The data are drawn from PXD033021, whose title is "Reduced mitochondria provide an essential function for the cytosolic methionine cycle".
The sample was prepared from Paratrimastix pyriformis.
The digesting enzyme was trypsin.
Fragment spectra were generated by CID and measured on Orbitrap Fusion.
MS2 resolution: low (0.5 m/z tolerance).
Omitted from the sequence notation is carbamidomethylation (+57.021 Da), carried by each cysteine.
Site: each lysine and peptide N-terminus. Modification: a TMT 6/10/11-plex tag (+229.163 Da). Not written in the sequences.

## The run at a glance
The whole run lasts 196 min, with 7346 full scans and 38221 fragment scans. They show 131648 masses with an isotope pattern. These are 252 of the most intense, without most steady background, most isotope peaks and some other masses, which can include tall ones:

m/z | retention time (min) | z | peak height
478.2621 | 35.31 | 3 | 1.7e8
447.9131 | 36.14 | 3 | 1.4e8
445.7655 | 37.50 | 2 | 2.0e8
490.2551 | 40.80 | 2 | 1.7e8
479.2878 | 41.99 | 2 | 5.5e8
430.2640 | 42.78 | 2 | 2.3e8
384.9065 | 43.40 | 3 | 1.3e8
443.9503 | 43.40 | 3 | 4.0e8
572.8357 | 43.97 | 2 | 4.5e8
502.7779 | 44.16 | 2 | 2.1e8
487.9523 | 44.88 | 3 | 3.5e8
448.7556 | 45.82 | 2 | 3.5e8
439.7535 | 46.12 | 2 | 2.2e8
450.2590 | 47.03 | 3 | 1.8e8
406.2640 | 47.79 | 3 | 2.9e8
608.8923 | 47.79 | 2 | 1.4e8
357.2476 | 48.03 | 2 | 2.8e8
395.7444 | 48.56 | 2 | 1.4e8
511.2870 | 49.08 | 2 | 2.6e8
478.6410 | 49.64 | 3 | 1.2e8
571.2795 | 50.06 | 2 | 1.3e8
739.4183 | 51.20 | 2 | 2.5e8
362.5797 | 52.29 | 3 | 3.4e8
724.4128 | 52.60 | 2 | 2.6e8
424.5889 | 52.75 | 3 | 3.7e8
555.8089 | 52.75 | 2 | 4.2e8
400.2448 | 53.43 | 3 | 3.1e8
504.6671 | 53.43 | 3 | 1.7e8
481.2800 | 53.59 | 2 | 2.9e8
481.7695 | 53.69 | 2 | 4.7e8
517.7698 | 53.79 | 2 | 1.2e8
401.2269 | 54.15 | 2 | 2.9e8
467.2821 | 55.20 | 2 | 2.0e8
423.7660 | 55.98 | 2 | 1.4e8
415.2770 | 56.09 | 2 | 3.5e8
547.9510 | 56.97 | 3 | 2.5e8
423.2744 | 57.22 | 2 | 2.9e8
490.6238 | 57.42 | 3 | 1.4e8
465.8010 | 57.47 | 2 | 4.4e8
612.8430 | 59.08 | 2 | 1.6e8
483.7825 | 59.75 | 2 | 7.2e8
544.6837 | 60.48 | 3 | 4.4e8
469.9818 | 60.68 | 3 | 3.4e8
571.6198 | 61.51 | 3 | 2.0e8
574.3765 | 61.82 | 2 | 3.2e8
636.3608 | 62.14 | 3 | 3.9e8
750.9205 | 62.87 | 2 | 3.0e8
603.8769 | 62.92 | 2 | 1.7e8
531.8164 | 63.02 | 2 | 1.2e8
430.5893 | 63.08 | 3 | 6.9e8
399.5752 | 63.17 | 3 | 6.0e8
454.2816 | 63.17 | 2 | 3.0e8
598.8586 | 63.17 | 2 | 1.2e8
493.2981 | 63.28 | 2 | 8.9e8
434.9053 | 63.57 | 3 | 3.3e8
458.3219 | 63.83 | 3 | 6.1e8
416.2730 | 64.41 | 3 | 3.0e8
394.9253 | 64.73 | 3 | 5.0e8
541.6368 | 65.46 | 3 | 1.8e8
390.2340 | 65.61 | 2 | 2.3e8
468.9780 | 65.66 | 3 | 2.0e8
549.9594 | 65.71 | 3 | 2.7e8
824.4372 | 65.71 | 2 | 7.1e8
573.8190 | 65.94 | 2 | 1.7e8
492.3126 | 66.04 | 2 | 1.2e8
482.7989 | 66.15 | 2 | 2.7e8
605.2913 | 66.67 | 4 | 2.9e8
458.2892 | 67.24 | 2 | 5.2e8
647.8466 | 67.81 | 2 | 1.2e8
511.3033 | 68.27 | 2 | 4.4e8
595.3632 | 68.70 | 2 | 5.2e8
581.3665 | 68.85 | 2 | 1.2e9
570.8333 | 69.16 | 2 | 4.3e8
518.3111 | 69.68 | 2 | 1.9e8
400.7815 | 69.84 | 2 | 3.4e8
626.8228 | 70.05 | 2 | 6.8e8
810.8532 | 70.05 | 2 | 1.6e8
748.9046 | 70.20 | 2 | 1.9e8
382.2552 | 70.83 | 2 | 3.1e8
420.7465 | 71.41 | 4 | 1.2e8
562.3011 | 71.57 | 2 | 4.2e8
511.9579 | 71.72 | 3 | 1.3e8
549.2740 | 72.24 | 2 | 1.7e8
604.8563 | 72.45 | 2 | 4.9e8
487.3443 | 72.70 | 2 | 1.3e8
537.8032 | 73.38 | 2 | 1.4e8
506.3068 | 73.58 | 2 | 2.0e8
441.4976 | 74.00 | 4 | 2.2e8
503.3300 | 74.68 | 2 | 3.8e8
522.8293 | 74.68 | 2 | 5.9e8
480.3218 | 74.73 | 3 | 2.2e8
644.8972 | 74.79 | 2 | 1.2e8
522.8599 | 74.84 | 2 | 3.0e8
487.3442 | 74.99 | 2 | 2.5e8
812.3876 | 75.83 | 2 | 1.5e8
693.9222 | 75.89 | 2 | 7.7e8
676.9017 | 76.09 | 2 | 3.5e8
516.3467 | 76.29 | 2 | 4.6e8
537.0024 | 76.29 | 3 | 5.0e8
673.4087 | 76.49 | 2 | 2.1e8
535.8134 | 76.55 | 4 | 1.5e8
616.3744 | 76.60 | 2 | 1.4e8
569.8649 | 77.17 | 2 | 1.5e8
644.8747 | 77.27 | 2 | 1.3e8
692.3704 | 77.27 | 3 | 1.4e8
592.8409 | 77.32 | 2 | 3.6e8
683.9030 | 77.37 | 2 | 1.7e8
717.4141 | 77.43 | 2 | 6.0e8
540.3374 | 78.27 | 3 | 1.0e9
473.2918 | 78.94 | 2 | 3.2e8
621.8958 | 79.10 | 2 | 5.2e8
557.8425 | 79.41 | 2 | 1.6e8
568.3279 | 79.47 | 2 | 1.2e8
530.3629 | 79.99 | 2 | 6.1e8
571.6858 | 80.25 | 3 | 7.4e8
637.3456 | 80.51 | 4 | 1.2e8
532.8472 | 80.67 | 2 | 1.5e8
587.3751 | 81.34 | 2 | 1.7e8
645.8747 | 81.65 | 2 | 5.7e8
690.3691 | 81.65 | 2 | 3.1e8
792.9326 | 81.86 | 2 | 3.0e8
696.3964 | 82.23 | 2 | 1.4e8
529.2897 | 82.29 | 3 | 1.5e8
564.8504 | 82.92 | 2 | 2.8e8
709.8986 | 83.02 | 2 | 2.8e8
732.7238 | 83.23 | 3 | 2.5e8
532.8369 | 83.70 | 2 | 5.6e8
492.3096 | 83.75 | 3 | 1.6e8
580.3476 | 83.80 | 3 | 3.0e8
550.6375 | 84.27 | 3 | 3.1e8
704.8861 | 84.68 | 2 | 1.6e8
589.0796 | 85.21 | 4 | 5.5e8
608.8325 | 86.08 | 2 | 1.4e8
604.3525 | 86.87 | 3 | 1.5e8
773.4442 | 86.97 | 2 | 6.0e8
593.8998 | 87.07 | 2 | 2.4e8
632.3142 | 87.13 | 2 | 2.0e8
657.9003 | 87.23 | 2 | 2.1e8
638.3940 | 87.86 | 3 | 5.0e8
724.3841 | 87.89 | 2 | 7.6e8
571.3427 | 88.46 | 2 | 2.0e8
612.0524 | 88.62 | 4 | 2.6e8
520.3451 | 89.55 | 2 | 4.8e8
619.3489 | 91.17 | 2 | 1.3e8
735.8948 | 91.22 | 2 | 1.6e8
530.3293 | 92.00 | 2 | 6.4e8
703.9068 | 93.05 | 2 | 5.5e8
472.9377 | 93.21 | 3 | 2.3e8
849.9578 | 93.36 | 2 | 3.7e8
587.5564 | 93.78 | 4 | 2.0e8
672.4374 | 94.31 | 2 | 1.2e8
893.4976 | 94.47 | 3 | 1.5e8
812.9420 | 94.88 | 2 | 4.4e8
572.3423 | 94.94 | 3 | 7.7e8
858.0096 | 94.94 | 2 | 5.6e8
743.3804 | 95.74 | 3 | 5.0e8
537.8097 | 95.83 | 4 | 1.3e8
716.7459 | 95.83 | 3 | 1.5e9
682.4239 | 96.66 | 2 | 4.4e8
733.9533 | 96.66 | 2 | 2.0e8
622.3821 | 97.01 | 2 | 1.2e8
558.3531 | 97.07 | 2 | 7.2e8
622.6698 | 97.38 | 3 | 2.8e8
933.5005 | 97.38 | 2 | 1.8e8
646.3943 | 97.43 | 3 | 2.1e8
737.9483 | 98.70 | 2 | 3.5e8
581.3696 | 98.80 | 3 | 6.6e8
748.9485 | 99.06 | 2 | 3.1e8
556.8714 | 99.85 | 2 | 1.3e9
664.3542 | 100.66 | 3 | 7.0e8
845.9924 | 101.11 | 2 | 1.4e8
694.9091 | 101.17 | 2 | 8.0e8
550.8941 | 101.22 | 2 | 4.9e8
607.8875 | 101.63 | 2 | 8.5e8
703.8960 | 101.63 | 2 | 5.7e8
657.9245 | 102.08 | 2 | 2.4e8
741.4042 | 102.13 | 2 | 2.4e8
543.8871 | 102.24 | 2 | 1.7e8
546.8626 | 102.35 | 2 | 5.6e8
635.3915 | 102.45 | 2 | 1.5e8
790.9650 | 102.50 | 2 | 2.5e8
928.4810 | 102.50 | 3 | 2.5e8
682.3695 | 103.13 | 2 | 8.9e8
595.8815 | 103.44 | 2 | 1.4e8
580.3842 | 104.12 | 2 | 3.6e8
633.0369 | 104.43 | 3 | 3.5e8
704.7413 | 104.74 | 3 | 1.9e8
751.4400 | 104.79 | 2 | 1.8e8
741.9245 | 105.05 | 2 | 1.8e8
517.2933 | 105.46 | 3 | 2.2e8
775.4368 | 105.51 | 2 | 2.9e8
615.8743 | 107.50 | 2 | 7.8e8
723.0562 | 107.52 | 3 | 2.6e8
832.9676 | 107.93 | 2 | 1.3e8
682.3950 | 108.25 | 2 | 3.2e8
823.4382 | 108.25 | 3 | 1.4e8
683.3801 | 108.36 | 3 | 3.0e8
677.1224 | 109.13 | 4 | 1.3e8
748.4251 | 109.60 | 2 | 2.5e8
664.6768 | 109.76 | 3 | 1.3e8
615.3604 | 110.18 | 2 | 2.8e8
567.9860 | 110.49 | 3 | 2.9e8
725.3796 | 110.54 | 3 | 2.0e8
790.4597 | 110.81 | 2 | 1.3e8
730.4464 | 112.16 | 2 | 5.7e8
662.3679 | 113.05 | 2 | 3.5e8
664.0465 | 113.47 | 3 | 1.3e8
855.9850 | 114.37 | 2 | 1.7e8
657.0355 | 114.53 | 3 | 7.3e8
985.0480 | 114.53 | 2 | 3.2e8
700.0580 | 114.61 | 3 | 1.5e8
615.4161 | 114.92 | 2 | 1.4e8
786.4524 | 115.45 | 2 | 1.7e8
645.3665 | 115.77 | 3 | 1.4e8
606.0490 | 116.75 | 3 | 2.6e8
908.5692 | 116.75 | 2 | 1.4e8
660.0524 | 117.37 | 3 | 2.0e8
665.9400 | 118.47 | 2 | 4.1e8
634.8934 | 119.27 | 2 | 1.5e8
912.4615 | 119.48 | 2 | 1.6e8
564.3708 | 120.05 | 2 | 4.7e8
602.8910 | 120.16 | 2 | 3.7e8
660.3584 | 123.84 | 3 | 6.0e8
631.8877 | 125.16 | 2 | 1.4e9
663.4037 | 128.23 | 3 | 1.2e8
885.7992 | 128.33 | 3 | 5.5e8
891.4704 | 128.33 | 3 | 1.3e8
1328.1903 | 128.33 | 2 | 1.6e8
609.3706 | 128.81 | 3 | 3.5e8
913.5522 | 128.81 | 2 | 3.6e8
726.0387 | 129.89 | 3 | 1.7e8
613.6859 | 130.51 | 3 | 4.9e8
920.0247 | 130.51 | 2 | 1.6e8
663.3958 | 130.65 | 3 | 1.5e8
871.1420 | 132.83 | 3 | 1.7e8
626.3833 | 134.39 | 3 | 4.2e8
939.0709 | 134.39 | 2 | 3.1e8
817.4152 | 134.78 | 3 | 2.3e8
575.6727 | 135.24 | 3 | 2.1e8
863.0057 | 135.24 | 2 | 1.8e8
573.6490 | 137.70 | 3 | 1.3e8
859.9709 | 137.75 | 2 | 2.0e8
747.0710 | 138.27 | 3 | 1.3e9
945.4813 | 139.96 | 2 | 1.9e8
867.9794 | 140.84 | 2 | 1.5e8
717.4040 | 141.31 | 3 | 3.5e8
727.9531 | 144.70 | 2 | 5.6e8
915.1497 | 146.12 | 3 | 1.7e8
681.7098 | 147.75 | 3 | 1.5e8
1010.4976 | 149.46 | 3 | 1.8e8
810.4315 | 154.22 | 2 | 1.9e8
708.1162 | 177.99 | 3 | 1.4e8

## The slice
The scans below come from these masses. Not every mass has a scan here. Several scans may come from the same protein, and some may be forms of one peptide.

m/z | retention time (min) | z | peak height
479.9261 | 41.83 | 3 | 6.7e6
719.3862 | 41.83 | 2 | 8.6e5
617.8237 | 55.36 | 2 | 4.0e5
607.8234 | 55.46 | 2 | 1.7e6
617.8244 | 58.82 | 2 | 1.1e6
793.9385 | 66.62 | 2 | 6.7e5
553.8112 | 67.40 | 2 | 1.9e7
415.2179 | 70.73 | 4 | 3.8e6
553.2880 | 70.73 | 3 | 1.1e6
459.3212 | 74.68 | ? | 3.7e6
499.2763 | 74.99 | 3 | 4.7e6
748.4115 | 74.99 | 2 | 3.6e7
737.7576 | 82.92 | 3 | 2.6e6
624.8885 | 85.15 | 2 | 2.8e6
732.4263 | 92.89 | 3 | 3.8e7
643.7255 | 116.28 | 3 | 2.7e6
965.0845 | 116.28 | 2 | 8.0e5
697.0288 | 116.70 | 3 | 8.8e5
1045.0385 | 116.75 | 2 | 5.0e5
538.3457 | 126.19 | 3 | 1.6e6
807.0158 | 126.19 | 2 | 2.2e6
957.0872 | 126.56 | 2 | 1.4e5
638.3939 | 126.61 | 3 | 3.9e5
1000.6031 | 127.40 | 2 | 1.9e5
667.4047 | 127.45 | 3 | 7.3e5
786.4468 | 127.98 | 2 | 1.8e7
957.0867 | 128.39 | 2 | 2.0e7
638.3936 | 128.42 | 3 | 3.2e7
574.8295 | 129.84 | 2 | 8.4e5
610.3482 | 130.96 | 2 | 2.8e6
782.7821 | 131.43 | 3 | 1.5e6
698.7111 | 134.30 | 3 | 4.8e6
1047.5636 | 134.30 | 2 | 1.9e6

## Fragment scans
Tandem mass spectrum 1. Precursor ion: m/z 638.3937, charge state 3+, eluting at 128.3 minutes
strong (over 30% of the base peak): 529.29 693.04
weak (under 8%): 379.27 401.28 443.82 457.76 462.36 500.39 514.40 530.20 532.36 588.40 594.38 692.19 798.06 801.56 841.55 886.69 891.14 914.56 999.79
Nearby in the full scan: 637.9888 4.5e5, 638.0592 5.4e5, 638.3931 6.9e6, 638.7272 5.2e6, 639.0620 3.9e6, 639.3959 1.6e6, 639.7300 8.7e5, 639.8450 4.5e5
Putative peptide: MLAAQGLIKPISVN
ID confidence: 0.99
Protein: 40S ribosomal protein S25 (PAPYR_1812, A0ABQ8UUD8)
Peak identities: 529.29 -> y5 | 886.69 -> y6 | 999.79 -> y7 | 801.56 -> b6 | 914.56 -> b7 | 457.76 -> b7^2+ | 514.40 -> b8^2+ | 693.04 -> b9^2+ | 798.06 -> b11^2+ | 841.55 -> b12^2+ | 891.14 -> b13^2+ | 530.20 -> y5 M+1

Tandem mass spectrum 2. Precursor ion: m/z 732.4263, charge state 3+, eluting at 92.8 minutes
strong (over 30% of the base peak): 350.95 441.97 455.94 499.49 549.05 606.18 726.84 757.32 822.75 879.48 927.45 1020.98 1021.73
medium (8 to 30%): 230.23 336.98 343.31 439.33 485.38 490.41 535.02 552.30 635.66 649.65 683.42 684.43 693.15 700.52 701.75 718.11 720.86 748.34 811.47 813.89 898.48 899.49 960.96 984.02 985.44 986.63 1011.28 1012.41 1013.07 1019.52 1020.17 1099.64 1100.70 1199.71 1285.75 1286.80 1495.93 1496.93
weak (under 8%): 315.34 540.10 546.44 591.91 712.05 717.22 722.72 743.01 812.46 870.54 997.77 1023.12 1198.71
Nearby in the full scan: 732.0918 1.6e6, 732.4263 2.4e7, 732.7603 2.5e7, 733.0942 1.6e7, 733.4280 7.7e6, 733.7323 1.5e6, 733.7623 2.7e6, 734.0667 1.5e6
Putative peptide: IKPISVNSSQMIYTR
ID confidence: 0.99
Protein: 40S ribosomal protein S25 (PAPYR_1812, A0ABQ8UUD8)
Peak identities: 439.33 -> y3 | 552.30 -> y4 | 683.42 -> y5 | 811.47 -> y6 | 898.48 -> y7 | 985.44 -> y8 | 1099.64 -> y9 | 1198.71 -> y10 | 1285.75 -> y11 | 927.45 -> y14^2+ | 343.31 -> b1 | 700.52 -> b2 | 350.95 -> b2^2+ | 455.94 -> b4^2+ | 997.77 -> b5 | 499.49 -> b5^2+ | 549.05 -> b6^2+ | 606.18 -> b7^2+ | 649.65 -> b8^2+ | 693.15 -> b9^2+ | 757.32 -> b10^2+ | 822.75 -> b11^2+ | 879.48 -> b12^2+ | 960.96 -> b13^2+ | 1011.28 -> b14^2+ | 315.34 -> a1 | 1495.93 -> y13 or b10-NH3 | 726.84 -> prec-H2O^3+ | 812.46 -> y6 M+1 | 899.49 -> y7 M+1

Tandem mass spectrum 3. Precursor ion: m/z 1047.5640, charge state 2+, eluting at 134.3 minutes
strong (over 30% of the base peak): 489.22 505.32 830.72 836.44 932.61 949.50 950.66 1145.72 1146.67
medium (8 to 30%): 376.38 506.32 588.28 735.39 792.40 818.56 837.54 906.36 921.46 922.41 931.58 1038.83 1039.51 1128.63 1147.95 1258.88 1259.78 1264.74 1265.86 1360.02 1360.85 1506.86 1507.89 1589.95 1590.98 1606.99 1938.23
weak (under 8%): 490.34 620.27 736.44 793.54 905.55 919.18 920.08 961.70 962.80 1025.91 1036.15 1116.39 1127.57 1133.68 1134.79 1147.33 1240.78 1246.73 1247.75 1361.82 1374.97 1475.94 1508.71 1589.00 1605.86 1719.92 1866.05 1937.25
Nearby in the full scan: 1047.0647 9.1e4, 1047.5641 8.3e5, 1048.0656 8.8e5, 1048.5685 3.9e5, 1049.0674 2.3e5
Putative peptide: GSDVFTLPSMPIDEK
ID confidence: 0.99
Protein: Glycine cleavage system protein L (PAPYR_5544, A0ABQ8UH81)
Peak identities: 376.38 -> y1 | 505.32 -> y2 | 620.27 -> y3 | 830.72 -> y5 | 961.70 -> y6 | 1145.72 -> y8 | 1258.88 -> y9 | 1506.86 -> y11 | 1605.86 -> y12 | 489.22 -> b3 | 588.28 -> b4 | 735.39 -> b5 | 836.44 -> b6 | 949.50 -> b7 | 1133.68 -> b9 | 1264.74 -> b10 | 1589.95 -> b13 | 1127.57 -> y8-H2O | 1128.63 -> y8-NH3 | 1240.78 -> y9-H2O | 1589.00 -> y12-NH3 | 818.56 -> b6-H2O | 931.58 -> b7-H2O | 1246.73 -> b10-H2O | 921.46 -> a7 | 1038.83 -> prec-H2O^2+ | 1039.51 -> prec-NH3^2+ | 490.34 -> b3 M+1 | 506.32 -> y2 M+1 | 736.44 -> b5 M+1 | 837.54 -> b6 M+1 | 1134.79 -> b9 M+1 | 1247.75 -> b10-H2O M+1 | 1265.86 -> b10 M+1

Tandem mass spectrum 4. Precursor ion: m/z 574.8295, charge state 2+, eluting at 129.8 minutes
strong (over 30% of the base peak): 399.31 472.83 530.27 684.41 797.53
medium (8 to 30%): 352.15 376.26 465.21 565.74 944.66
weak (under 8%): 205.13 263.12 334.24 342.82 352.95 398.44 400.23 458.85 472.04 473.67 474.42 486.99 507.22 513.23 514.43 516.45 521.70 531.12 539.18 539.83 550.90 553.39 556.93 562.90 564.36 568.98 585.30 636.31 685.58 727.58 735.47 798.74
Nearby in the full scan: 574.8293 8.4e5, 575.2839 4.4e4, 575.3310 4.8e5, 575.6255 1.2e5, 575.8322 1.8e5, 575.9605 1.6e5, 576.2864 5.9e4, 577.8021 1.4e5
Putative peptide: AVNAVLFDA
ID confidence: 0.99
Protein: 40S ribosomal protein S25 (PAPYR_1812, A0ABQ8UUD8)
Peak identities: 205.13 -> y2 | 352.15 -> y3 | 465.21 -> y4 | 564.36 -> y5 | 514.43 -> b3 | 585.30 -> b4 | 684.41 -> b5 | 797.53 -> b6 | 944.66 -> b7 | 565.74 -> prec-H2O^2+ | 685.58 -> b5 M+1

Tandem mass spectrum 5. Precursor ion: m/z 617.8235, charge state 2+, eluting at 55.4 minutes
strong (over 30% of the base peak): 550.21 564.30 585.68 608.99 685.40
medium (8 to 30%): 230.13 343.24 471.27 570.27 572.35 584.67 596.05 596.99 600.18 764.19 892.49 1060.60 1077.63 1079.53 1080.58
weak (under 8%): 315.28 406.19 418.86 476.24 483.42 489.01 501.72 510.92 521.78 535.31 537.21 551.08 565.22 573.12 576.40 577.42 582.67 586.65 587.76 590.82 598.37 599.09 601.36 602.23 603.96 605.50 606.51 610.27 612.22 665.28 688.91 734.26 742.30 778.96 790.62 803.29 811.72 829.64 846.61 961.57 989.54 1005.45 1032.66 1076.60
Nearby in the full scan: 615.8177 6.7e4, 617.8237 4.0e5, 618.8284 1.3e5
Putative peptide: LQVN[+0.9840]GSCAR
ID confidence: 0.99
Protein: 40S ribosomal protein S25 (PAPYR_1812, A0ABQ8UUD8)
Peak identities: 406.19 -> y3 | 550.21 -> y5 | 665.28 -> y6 | 764.19 -> y7 | 892.49 -> y8 | 343.24 -> b1 | 471.27 -> b2 | 570.27 -> b3 | 685.40 -> b4 | 742.30 -> b5 | 829.64 -> b6 | 989.54 -> b7 | 1060.60 -> b8 | 476.24 -> y4-NH3 | 315.28 -> a1 | 608.99 -> prec-H2O^2+ | 551.08 -> y5 M+1

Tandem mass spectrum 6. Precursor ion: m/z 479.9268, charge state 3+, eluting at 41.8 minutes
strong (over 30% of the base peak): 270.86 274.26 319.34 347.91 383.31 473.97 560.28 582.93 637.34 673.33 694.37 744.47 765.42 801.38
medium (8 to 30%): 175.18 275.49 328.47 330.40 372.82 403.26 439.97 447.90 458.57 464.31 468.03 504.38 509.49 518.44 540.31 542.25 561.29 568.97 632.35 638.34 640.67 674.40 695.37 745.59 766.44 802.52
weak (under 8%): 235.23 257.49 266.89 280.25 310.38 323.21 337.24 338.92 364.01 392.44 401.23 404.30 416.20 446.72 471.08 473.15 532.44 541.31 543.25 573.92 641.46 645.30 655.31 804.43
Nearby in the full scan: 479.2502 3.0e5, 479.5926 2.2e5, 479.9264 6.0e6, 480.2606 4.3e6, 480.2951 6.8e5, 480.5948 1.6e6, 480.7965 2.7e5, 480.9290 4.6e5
Putative peptide: GEGSLAGPHEVR
ID confidence: 0.99
Protein: Glycine cleavage system protein L (PAPYR_5544, A0ABQ8UH81)
Peak identities: 175.18 -> y1 | 274.26 -> y2 | 403.26 -> y3 | 540.31 -> y4 | 270.86 -> y4^2+ | 637.34 -> y5 | 319.34 -> y5^2+ | 694.37 -> y6 | 347.91 -> y6^2+ | 765.42 -> y7 | 383.31 -> y7^2+ | 439.97 -> y8^2+ | 416.20 -> b2 | 473.15 -> b3 | 560.28 -> b4 | 673.33 -> b5 | 744.47 -> b6 | 372.82 -> b6^2+ | 801.38 -> b7 | 401.23 -> b7^2+ | 518.44 -> b9^2+ | 582.93 -> b10^2+ | 632.35 -> b11^2+ | 542.25 -> b4-H2O | 655.31 -> b5-H2O | 509.49 -> b9-H2O^2+ | 473.97 -> prec-H2O^3+ | 404.30 -> y3 M+1 | 541.31 -> y4 M+1 | 543.25 -> b4-H2O M+1 | 561.29 -> b4 M+1 | 638.34 -> y5 M+1 | 674.40 -> b5 M+1 | 695.37 -> y6 M+1 | 745.59 -> b6 M+1 | 766.44 -> y7 M+1 | 802.52 -> b7 M+1

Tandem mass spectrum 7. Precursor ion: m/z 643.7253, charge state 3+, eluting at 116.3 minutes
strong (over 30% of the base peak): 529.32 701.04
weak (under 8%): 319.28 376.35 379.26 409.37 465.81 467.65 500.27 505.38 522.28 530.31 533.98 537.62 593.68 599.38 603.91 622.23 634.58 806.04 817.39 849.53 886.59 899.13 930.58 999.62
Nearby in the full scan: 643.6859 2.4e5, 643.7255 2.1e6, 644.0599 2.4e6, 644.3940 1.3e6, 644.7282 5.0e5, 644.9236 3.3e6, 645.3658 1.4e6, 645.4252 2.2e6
Compared with scan 1, the neutral mass is about 15.99 Da heavier. Recurring here: that scan's y5, y6 and y7. Shifted by that mass, divided by the ion's charge: that scan's b6 to 817.39, b7 to 930.58, b7^2+ to 465.81, b8^2+ to 522.28, b9^2+ to 701.04.
Putative peptide: M[+15.9949]LAAQGLIKPISVN
ID confidence: 0.99
Protein: 40S ribosomal protein S25 (PAPYR_1812, A0ABQ8UUD8)
Peak identities: 529.32 -> y5 | 886.59 -> y6 | 999.62 -> y7 | 817.39 -> b6 | 930.58 -> b7 | 465.81 -> b7^2+ | 522.28 -> b8^2+ | 701.04 -> b9^2+ | 806.04 -> b11^2+ | 849.53 -> b12^2+ | 899.13 -> b13^2+ | 530.31 -> y5 M+1

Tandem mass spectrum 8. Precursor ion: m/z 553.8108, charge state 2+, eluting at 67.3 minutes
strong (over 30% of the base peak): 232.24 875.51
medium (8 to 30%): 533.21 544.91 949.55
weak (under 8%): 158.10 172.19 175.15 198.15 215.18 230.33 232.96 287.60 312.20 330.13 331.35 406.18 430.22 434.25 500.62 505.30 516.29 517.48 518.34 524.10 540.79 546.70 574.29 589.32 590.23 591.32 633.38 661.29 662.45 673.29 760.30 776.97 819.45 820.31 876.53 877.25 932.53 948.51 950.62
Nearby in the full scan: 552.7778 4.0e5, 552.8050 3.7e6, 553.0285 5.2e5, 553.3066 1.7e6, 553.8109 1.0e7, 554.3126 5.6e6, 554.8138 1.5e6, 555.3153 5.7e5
Putative peptide: GFVQVDGR
ID confidence: 0.99
Protein: Glycine cleavage system protein L (PAPYR_5544, A0ABQ8UH81)
Peak identities: 232.24 -> y2 | 574.29 -> y5 | 287.60 -> y5^2+ | 673.29 -> y6 | 820.31 -> y7 | 434.25 -> b2 | 533.21 -> b3 | 661.29 -> b4 | 760.30 -> b5 | 875.51 -> b6 | 932.53 -> b7 | 544.91 -> prec-H2O^2+ | 662.45 -> b4 M+1 | 876.53 -> b6 M+1

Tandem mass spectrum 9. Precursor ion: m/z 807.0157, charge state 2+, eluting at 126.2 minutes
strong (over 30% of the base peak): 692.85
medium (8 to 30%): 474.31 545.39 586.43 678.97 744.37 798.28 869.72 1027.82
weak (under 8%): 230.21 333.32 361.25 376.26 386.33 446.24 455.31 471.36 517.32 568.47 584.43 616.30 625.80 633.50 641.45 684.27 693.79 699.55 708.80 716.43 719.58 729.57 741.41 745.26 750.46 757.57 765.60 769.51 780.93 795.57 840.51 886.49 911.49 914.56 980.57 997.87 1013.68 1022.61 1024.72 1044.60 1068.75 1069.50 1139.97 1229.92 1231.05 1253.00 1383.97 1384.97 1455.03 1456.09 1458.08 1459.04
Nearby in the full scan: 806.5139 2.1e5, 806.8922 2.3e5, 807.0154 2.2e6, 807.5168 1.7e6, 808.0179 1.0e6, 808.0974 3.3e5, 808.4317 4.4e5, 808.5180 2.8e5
Against scan 1, this peptide measures about 300.14 Da lighter. The peaks in common include scan 1's b7 and b9^2+. Shifted by that mass: scan 1's y6 to 586.43 (y3 here), y7 to 699.55 (y4 here).
Putative peptide: MLAAQGLIKPI
ID confidence: 0.99
Protein: 40S ribosomal protein S25 (PAPYR_1812, A0ABQ8UUD8)
Peak identities: 586.43 -> y3 | 699.55 -> y4 | 869.72 -> y6 | 997.87 -> y7 | 1068.75 -> y8 | 1139.97 -> y9 | 1253.00 -> y10 | 361.25 -> b1 | 474.31 -> b2 | 545.39 -> b3 | 616.30 -> b4 | 744.37 -> b5 | 914.56 -> b7 | 1027.82 -> b8 | 692.85 -> b9^2+ | 795.57 -> y5-NH3 | 980.57 -> y7-NH3 | 333.32 -> a1 | 716.43 -> a5 | 798.28 -> prec-H2O^2+ | 745.26 -> b5 M+1

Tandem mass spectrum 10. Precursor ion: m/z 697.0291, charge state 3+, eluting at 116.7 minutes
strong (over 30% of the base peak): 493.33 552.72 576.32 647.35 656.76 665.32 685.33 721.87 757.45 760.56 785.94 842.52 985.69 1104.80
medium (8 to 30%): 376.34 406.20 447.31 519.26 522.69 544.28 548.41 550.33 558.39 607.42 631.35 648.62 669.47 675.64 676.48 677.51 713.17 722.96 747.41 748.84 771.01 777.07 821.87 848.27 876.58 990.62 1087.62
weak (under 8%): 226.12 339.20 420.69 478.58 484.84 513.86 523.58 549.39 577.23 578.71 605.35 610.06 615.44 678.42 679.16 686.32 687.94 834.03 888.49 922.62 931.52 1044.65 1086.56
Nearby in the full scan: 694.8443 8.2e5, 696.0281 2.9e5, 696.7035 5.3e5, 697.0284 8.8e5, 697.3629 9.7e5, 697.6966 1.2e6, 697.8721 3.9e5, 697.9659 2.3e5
Putative peptide: FLDAAENNPQLAGLCAR
ID confidence: 0.99
Protein: Ankyrin repeat (PAPYR_9448, A0ABQ8UB26)
Peak identities: 406.20 -> y3 | 519.26 -> y4 | 576.32 -> y5 | 647.35 -> y6 | 760.56 -> y7 | 888.49 -> y8 | 985.69 -> y9 | 493.33 -> y9^2+ | 550.33 -> y10^2+ | 607.42 -> y11^2+ | 605.35 -> b3 | 747.41 -> b5 | 876.58 -> b6 | 990.62 -> b7 | 1104.80 -> b8 | 552.72 -> b8^2+ | 665.32 -> b10^2+ | 721.87 -> b11^2+ | 757.45 -> b12^2+ | 785.94 -> b13^2+ | 842.52 -> b14^2+ | 922.62 -> b15^2+ | 558.39 -> y5-H2O | 1086.56 -> b8-H2O | 713.17 -> b11-H2O^2+ | 777.07 -> b13-H2O^2+ | 577.23 -> y5 M+1

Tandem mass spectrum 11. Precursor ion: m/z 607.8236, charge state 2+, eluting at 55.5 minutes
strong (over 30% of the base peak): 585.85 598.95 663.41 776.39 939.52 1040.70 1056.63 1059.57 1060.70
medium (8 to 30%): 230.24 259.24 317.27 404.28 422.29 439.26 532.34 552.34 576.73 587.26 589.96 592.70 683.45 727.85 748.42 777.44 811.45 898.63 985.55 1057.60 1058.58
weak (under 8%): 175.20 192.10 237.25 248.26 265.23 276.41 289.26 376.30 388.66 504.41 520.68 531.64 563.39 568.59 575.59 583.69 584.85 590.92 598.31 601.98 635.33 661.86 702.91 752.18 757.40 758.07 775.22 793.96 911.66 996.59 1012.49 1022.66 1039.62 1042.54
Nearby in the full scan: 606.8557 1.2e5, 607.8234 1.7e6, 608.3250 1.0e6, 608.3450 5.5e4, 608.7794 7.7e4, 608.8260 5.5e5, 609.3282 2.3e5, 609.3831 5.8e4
Compared with scan 2, this peptide measures about 980.62 Da lighter. Shared peaks include that scan's y3, y4, y5, y6 and y7.
Putative peptide: SSQMIYTR
ID confidence: 0.99
Protein: 40S ribosomal protein S25 (PAPYR_1812, A0ABQ8UUD8)
Peak identities: 175.20 -> y1 | 439.26 -> y3 | 552.34 -> y4 | 683.45 -> y5 | 811.45 -> y6 | 898.63 -> y7 | 317.27 -> b1 | 404.28 -> b2 | 532.34 -> b3 | 663.41 -> b4 | 776.39 -> b5 | 939.52 -> b6 | 1040.70 -> b7 | 259.24 -> y2-NH3 | 422.29 -> y3-NH3 | 1022.66 -> b7-H2O | 289.26 -> a1 | 376.30 -> a2 | 504.41 -> a3 | 748.42 -> a5 | 598.95 -> prec-H2O^2+ | 777.44 -> b5 M+1

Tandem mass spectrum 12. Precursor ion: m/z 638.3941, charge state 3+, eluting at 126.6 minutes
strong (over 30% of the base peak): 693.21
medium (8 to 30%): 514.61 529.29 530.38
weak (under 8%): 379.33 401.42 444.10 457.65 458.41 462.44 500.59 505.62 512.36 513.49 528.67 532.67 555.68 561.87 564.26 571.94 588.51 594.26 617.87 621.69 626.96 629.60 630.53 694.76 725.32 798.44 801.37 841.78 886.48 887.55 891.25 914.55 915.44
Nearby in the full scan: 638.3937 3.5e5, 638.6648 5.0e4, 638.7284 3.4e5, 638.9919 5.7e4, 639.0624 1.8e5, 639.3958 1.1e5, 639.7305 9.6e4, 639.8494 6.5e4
The same precursor as scan 1, but 2 min earlier. Shared peaks include that scan's b6, b7^2+, b8^2+, b9^2+, b12^2+, y5 and y6.
Putative peptide: MLAAQGLIKPISVN
ID confidence: 0.99
Protein: 40S ribosomal protein S25 (PAPYR_1812, A0ABQ8UUD8)
Peak identities: 529.29 -> y5 | 886.48 -> y6 | 801.37 -> b6 | 457.65 -> b7^2+ | 514.61 -> b8^2+ | 693.21 -> b9^2+ | 841.78 -> b12^2+ | 530.38 -> y5 M+1 | 887.55 -> y6 M+1

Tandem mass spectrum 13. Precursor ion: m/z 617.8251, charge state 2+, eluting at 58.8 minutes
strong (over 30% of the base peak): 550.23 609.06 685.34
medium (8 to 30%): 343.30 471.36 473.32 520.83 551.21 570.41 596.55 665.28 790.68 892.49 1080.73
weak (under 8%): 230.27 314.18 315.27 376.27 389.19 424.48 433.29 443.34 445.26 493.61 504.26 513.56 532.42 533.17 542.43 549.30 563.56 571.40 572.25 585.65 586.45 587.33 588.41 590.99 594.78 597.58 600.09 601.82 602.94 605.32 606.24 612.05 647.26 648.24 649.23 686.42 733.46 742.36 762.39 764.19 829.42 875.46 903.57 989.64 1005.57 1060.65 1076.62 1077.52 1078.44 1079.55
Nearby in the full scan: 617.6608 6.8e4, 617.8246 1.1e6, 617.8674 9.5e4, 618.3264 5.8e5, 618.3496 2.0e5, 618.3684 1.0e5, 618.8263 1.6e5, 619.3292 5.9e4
Same precursor as scan 5, but 3 min later. Shared peaks include scan 5's b4, b5, b6, b7, b8, y5, y6 and y8.
Putative peptide: LQVN[+0.9840]GSCAR
ID confidence: 0.99
Protein: 40S ribosomal protein S25 (PAPYR_1812, A0ABQ8UUD8)
Peak identities: 550.23 -> y5 | 665.28 -> y6 | 892.49 -> y8 | 343.30 -> b1 | 471.36 -> b2 | 570.41 -> b3 | 685.34 -> b4 | 742.36 -> b5 | 829.42 -> b6 | 989.64 -> b7 | 1060.65 -> b8 | 389.19 -> y3-NH3 | 533.17 -> y5-NH3 | 647.26 -> y6-H2O | 875.46 -> y8-NH3 | 315.27 -> a1 | 443.34 -> a2 | 542.43 -> a3 | 609.06 -> prec-H2O^2+ | 551.21 -> y5 M+1 | 571.40 -> b3 M+1 | 686.42 -> b4 M+1

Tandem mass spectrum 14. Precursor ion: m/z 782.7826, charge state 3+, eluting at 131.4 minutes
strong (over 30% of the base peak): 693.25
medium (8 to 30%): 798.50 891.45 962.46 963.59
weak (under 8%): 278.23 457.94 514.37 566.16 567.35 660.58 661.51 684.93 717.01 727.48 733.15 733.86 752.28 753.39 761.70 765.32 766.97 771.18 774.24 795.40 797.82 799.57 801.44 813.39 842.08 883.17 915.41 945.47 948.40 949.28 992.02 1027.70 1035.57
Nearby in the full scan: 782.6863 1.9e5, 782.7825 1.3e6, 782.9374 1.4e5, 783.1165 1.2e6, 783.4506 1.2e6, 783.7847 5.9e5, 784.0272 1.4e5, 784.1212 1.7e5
Relative to scan 1, the neutral mass is about 433.17 Da heavier. The peaks in common include that scan's b9^2+, b11^2+ and b13^2+. Shifted by that mass: that scan's y5 to 962.46 (y9 here).
Putative peptide: MLAAQGLIKPISVNSSQM
ID confidence: 0.99
Protein: 40S ribosomal protein S25 (PAPYR_1812, A0ABQ8UUD8)
Peak identities: 566.16 -> y5 | 752.28 -> y7 | 962.46 -> y9 | 693.25 -> b9^2+ | 798.50 -> b11^2+ | 891.45 -> b13^2+ | 948.40 -> b14^2+ | 992.02 -> b15^2+ | 1035.57 -> b16^2+ | 567.35 -> y5 M+1 | 753.39 -> y7 M+1 | 963.59 -> y9 M+1

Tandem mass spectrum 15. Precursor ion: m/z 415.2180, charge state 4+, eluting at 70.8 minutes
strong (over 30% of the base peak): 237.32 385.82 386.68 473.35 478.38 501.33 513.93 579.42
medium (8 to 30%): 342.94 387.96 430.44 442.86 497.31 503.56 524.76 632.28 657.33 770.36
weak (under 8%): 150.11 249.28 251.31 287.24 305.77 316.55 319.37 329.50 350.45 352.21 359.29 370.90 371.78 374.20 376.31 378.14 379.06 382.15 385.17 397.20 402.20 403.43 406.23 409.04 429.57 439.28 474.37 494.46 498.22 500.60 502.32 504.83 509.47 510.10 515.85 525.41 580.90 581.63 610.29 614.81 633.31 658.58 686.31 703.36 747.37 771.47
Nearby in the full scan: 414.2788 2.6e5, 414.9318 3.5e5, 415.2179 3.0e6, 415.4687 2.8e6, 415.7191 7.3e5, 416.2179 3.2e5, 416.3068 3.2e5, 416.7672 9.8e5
Putative peptide: EAAMAAHHLPLHM
ID confidence: 0.99
Protein: Glycine cleavage system protein L (PAPYR_5544, A0ABQ8UH81)
Peak identities: 287.24 -> y2 | 497.31 -> y4 | 442.86 -> y7^2+ | 478.38 -> y8^2+ | 513.93 -> y9^2+ | 342.94 -> y9^3+ | 579.42 -> y10^2+ | 359.29 -> b1 | 430.44 -> b2 | 501.33 -> b3 | 632.28 -> b4 | 387.96 -> b6^2+ | 524.76 -> b8^2+ | 581.63 -> b9^2+ | 473.35 -> a3 | 498.22 -> y4 M+1 | 502.32 -> b3 M+1 | 633.31 -> b4 M+1

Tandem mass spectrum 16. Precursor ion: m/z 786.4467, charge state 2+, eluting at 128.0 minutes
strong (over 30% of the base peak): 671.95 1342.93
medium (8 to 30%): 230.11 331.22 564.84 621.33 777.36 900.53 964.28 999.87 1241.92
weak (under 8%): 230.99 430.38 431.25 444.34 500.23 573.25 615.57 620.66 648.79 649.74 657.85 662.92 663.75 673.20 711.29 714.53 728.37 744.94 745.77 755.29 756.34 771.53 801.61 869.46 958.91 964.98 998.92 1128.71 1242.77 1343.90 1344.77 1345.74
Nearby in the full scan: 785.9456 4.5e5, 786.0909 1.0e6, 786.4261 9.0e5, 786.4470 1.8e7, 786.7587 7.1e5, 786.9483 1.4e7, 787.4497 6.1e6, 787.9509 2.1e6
Putative peptide: LGSQVSVVELTPN
ID confidence: 0.99
Protein: Glycine cleavage system protein L (PAPYR_5544, A0ABQ8UH81)
Peak identities: 230.11 -> y2 | 331.22 -> y3 | 444.34 -> y4 | 573.25 -> y5 | 714.53 -> b5 | 801.61 -> b6 | 900.53 -> b7 | 999.87 -> b8 | 1128.71 -> b9 | 1241.92 -> b10 | 1342.93 -> b11 | 777.36 -> prec-H2O^2+ | 1242.77 -> b10 M+1 | 1343.90 -> b11 M+1

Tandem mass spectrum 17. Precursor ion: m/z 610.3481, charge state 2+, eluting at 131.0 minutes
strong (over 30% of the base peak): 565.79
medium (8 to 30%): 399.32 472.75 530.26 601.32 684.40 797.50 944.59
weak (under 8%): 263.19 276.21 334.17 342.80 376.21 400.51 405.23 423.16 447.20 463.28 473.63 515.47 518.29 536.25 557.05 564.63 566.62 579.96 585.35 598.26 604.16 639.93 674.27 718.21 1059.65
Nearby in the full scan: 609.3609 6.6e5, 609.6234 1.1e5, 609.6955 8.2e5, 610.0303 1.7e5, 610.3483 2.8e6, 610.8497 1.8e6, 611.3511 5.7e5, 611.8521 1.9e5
Compared with scan 4, the neutral mass is about 71.04 Da heavier. Recurring here: scan 4's b4, b5, b6 and b7. Moved by the same mass: scan 4's y2 to 276.21 (y3 here), y3 to 423.16 (y4 here), y4 to 536.25 (y5 here).
Putative peptide: AVNAVLFDAA
ID confidence: 0.99
Protein: 40S ribosomal protein S25 (PAPYR_1812, A0ABQ8UUD8)
Peak identities: 276.21 -> y3 | 423.16 -> y4 | 536.25 -> y5 | 585.35 -> b4 | 684.40 -> b5 | 797.50 -> b6 | 944.59 -> b7 | 1059.65 -> b8 | 405.23 -> y4-H2O | 518.29 -> y5-H2O | 601.32 -> prec-H2O^2+

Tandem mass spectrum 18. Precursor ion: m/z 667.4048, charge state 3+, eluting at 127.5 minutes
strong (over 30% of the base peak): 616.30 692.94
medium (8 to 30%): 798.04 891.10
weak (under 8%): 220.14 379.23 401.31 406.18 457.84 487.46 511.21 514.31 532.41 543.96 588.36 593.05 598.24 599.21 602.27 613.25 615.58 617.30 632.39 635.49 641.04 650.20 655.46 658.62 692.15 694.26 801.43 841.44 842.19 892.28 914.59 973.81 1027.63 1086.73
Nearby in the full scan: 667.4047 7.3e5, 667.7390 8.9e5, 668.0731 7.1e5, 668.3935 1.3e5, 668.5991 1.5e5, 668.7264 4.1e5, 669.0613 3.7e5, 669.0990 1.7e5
Relative to scan 12, this peptide measures about 87.03 Da heavier. The peaks in common include that scan's b6, b7^2+, b8^2+ and b12^2+. Shifted by that mass: scan 12's y6 to 973.81 (y7 here).
Putative peptide: MLAAQGLIKPISVNS
ID confidence: 0.99
Protein: 40S ribosomal protein S25 (PAPYR_1812, A0ABQ8UUD8)
Peak identities: 973.81 -> y7 | 1086.73 -> y8 | 801.43 -> b6 | 914.59 -> b7 | 457.84 -> b7^2+ | 1027.63 -> b8 | 514.31 -> b8^2+ | 798.04 -> b11^2+ | 841.44 -> b12^2+ | 891.10 -> b13^2+ | 588.36 -> a4 | 616.30 -> y6 or b4 | 692.94 -> y11^2+ or b9^2+

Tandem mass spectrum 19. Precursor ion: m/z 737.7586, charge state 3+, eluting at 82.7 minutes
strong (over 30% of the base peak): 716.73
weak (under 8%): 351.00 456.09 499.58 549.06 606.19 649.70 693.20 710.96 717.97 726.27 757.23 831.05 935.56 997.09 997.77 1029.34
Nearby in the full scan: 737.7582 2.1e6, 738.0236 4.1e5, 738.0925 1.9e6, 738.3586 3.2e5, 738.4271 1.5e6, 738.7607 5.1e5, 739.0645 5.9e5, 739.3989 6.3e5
Against scan 2, the neutral mass is about 16.00 Da heavier. The peaks in common include scan 2's b2^2+, b4^2+, b5, b5^2+ and b7^2+.
Putative peptide: IKPISVNSSQM[+15.9949]IYTR
ID confidence: 0.80
Protein: 40S ribosomal protein S25 (PAPYR_1812, A0ABQ8UUD8), if the peptide is right
Peak identities: 351.00 -> b2^2+ | 456.09 -> b4^2+ | 997.77 -> b5 | 499.58 -> b5^2+ | 606.19 -> b7^2+

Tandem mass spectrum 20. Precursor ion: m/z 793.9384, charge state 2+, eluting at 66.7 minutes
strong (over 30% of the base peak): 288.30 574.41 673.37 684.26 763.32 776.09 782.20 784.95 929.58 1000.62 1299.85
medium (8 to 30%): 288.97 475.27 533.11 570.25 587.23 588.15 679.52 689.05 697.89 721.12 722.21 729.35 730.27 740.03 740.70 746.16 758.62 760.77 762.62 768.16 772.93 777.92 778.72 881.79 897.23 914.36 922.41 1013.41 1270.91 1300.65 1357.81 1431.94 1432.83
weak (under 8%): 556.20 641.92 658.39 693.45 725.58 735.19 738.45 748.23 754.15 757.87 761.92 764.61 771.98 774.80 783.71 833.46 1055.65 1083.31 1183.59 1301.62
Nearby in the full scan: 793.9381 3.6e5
Putative peptide: SSAVVQQAPSDLR
ID confidence: 0.99
Protein: U4/U6 small nuclear ribonucleoprotein Prp31 (PAPYR_12035, A0ABQ8U6K0)
Peak identities: 288.30 -> y2 | 587.23 -> y5 | 658.39 -> y6 | 914.36 -> y8 | 1013.41 -> y9 | 1183.59 -> y11 | 1270.91 -> y12 | 475.27 -> b3 | 574.41 -> b4 | 673.37 -> b5 | 929.58 -> b7 | 1000.62 -> b8 | 1299.85 -> b11 | 570.25 -> y5-NH3 | 556.20 -> b4-H2O | 784.95 -> prec-H2O^2+ | 1300.65 -> b11 M+1

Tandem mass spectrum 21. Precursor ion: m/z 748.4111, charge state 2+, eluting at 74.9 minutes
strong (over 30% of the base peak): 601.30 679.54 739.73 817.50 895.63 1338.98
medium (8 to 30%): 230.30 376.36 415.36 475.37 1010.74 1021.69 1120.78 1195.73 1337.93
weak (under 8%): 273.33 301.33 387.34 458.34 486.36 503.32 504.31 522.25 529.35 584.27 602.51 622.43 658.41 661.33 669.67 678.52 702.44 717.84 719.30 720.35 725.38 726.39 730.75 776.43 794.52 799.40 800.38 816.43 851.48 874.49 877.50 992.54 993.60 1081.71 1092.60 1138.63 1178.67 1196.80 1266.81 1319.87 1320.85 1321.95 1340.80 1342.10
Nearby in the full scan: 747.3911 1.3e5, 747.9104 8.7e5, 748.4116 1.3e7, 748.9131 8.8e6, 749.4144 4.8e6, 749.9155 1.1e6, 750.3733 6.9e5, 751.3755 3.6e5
Putative peptide: ANADTDGFVK
ID confidence: 0.99
Protein: Glycine cleavage system protein L (PAPYR_5544, A0ABQ8UH81)
Peak identities: 376.36 -> y1 | 475.37 -> y2 | 622.43 -> y3 | 679.54 -> y4 | 794.52 -> y5 | 895.63 -> y6 | 1010.74 -> y7 | 1081.71 -> y8 | 1195.73 -> y9 | 301.33 -> b1 | 415.36 -> b2 | 486.36 -> b3 | 601.30 -> b4 | 702.44 -> b5 | 817.50 -> b6 | 874.49 -> b7 | 1021.69 -> b8 | 1120.78 -> b9 | 877.50 -> y6-H2O | 799.40 -> b6-H2O | 800.38 -> b6-NH3 | 273.33 -> a1 | 387.34 -> a2 | 739.73 -> prec-H2O^2+ | 1196.80 -> y9 M+1

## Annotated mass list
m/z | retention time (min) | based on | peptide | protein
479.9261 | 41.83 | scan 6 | GEGSLAGPHEVR | Glycine cleavage system protein L (A0ABQ8UH81)
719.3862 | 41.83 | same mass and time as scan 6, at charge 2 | GEGSLAGPHEVR | Glycine cleavage system protein L (A0ABQ8UH81)
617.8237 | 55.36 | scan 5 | LQVN[+0.9840]GSCAR | 40S ribosomal protein S25 (A0ABQ8UUD8)
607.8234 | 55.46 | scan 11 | SSQMIYTR | 40S ribosomal protein S25 (A0ABQ8UUD8)
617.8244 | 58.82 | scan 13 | LQVN[+0.9840]GSCAR | 40S ribosomal protein S25 (A0ABQ8UUD8)
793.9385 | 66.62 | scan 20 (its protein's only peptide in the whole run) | SSAVVQQAPSDLR | U4/U6 small nuclear ribonucleoprotein Prp31 (A0ABQ8U6K0) (rests on one peptide)
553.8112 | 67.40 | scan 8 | GFVQVDGR | Glycine cleavage system protein L (A0ABQ8UH81)
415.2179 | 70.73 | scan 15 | EAAMAAHHLPLHM | Glycine cleavage system protein L (A0ABQ8UH81)
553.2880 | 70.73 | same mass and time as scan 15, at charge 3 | EAAMAAHHLPLHM | Glycine cleavage system protein L (A0ABQ8UH81)
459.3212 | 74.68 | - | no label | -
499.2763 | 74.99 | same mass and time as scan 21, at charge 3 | ANADTDGFVK | Glycine cleavage system protein L (A0ABQ8UH81)
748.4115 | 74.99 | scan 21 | ANADTDGFVK | Glycine cleavage system protein L (A0ABQ8UH81)
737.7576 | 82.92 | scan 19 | IKPISVNSSQM[+15.9949]IYTR (uncertain) | 40S ribosomal protein S25 (A0ABQ8UUD8), if the peptide is right
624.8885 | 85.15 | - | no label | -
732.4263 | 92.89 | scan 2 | IKPISVNSSQMIYTR | 40S ribosomal protein S25 (A0ABQ8UUD8)
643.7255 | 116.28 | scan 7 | M[+15.9949]LAAQGLIKPISVN | 40S ribosomal protein S25 (A0ABQ8UUD8)
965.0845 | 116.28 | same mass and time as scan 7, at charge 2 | M[+15.9949]LAAQGLIKPISVN | 40S ribosomal protein S25 (A0ABQ8UUD8)
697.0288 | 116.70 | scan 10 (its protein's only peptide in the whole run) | FLDAAENNPQLAGLCAR | Ankyrin repeat (A0ABQ8UB26) (rests on one peptide)
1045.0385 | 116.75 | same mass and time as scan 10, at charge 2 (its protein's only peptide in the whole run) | FLDAAENNPQLAGLCAR | Ankyrin repeat (A0ABQ8UB26) (rests on one peptide)
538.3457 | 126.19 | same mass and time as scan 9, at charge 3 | MLAAQGLIKPI | 40S ribosomal protein S25 (A0ABQ8UUD8)
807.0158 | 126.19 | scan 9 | MLAAQGLIKPI | 40S ribosomal protein S25 (A0ABQ8UUD8)
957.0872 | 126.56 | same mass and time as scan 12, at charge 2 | MLAAQGLIKPISVN | 40S ribosomal protein S25 (A0ABQ8UUD8)
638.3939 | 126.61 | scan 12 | MLAAQGLIKPISVN | 40S ribosomal protein S25 (A0ABQ8UUD8)
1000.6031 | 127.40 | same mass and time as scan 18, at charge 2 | MLAAQGLIKPISVNS | 40S ribosomal protein S25 (A0ABQ8UUD8)
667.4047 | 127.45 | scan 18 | MLAAQGLIKPISVNS | 40S ribosomal protein S25 (A0ABQ8UUD8)
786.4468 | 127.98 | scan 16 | LGSQVSVVELTPN | Glycine cleavage system protein L (A0ABQ8UH81)
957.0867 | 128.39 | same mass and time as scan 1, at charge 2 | MLAAQGLIKPISVN | 40S ribosomal protein S25 (A0ABQ8UUD8)
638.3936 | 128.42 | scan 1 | MLAAQGLIKPISVN | 40S ribosomal protein S25 (A0ABQ8UUD8)
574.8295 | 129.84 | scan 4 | AVNAVLFDA | 40S ribosomal protein S25 (A0ABQ8UUD8)
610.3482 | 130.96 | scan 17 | AVNAVLFDAA | 40S ribosomal protein S25 (A0ABQ8UUD8)
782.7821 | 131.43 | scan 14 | MLAAQGLIKPISVNSSQM | 40S ribosomal protein S25 (A0ABQ8UUD8)
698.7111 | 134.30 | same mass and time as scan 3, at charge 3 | GSDVFTLPSMPIDEK | Glycine cleavage system protein L (A0ABQ8UH81)
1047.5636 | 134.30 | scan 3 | GSDVFTLPSMPIDEK | Glycine cleavage system protein L (A0ABQ8UH81)

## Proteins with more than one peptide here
- Scans 1, 2, 4, 5, 7, 9, 11, 12, 13, 14, 17 and 18: 9 peptides of 40S ribosomal protein S25 (PAPYR_1812, A0ABQ8UUD8). These scans cover residues 31-40, 64-72 and 77-98 of its 112 residues. Scan 19 may belong here too.
- Scans 3, 6, 8, 15, 16 and 21: 6 peptides of Glycine cleavage system protein L (PAPYR_5544, A0ABQ8UH81). These scans cover residues 112-123, 144-158, 195-207, 318-325, 416-425 and 481-493 of its 493 residues.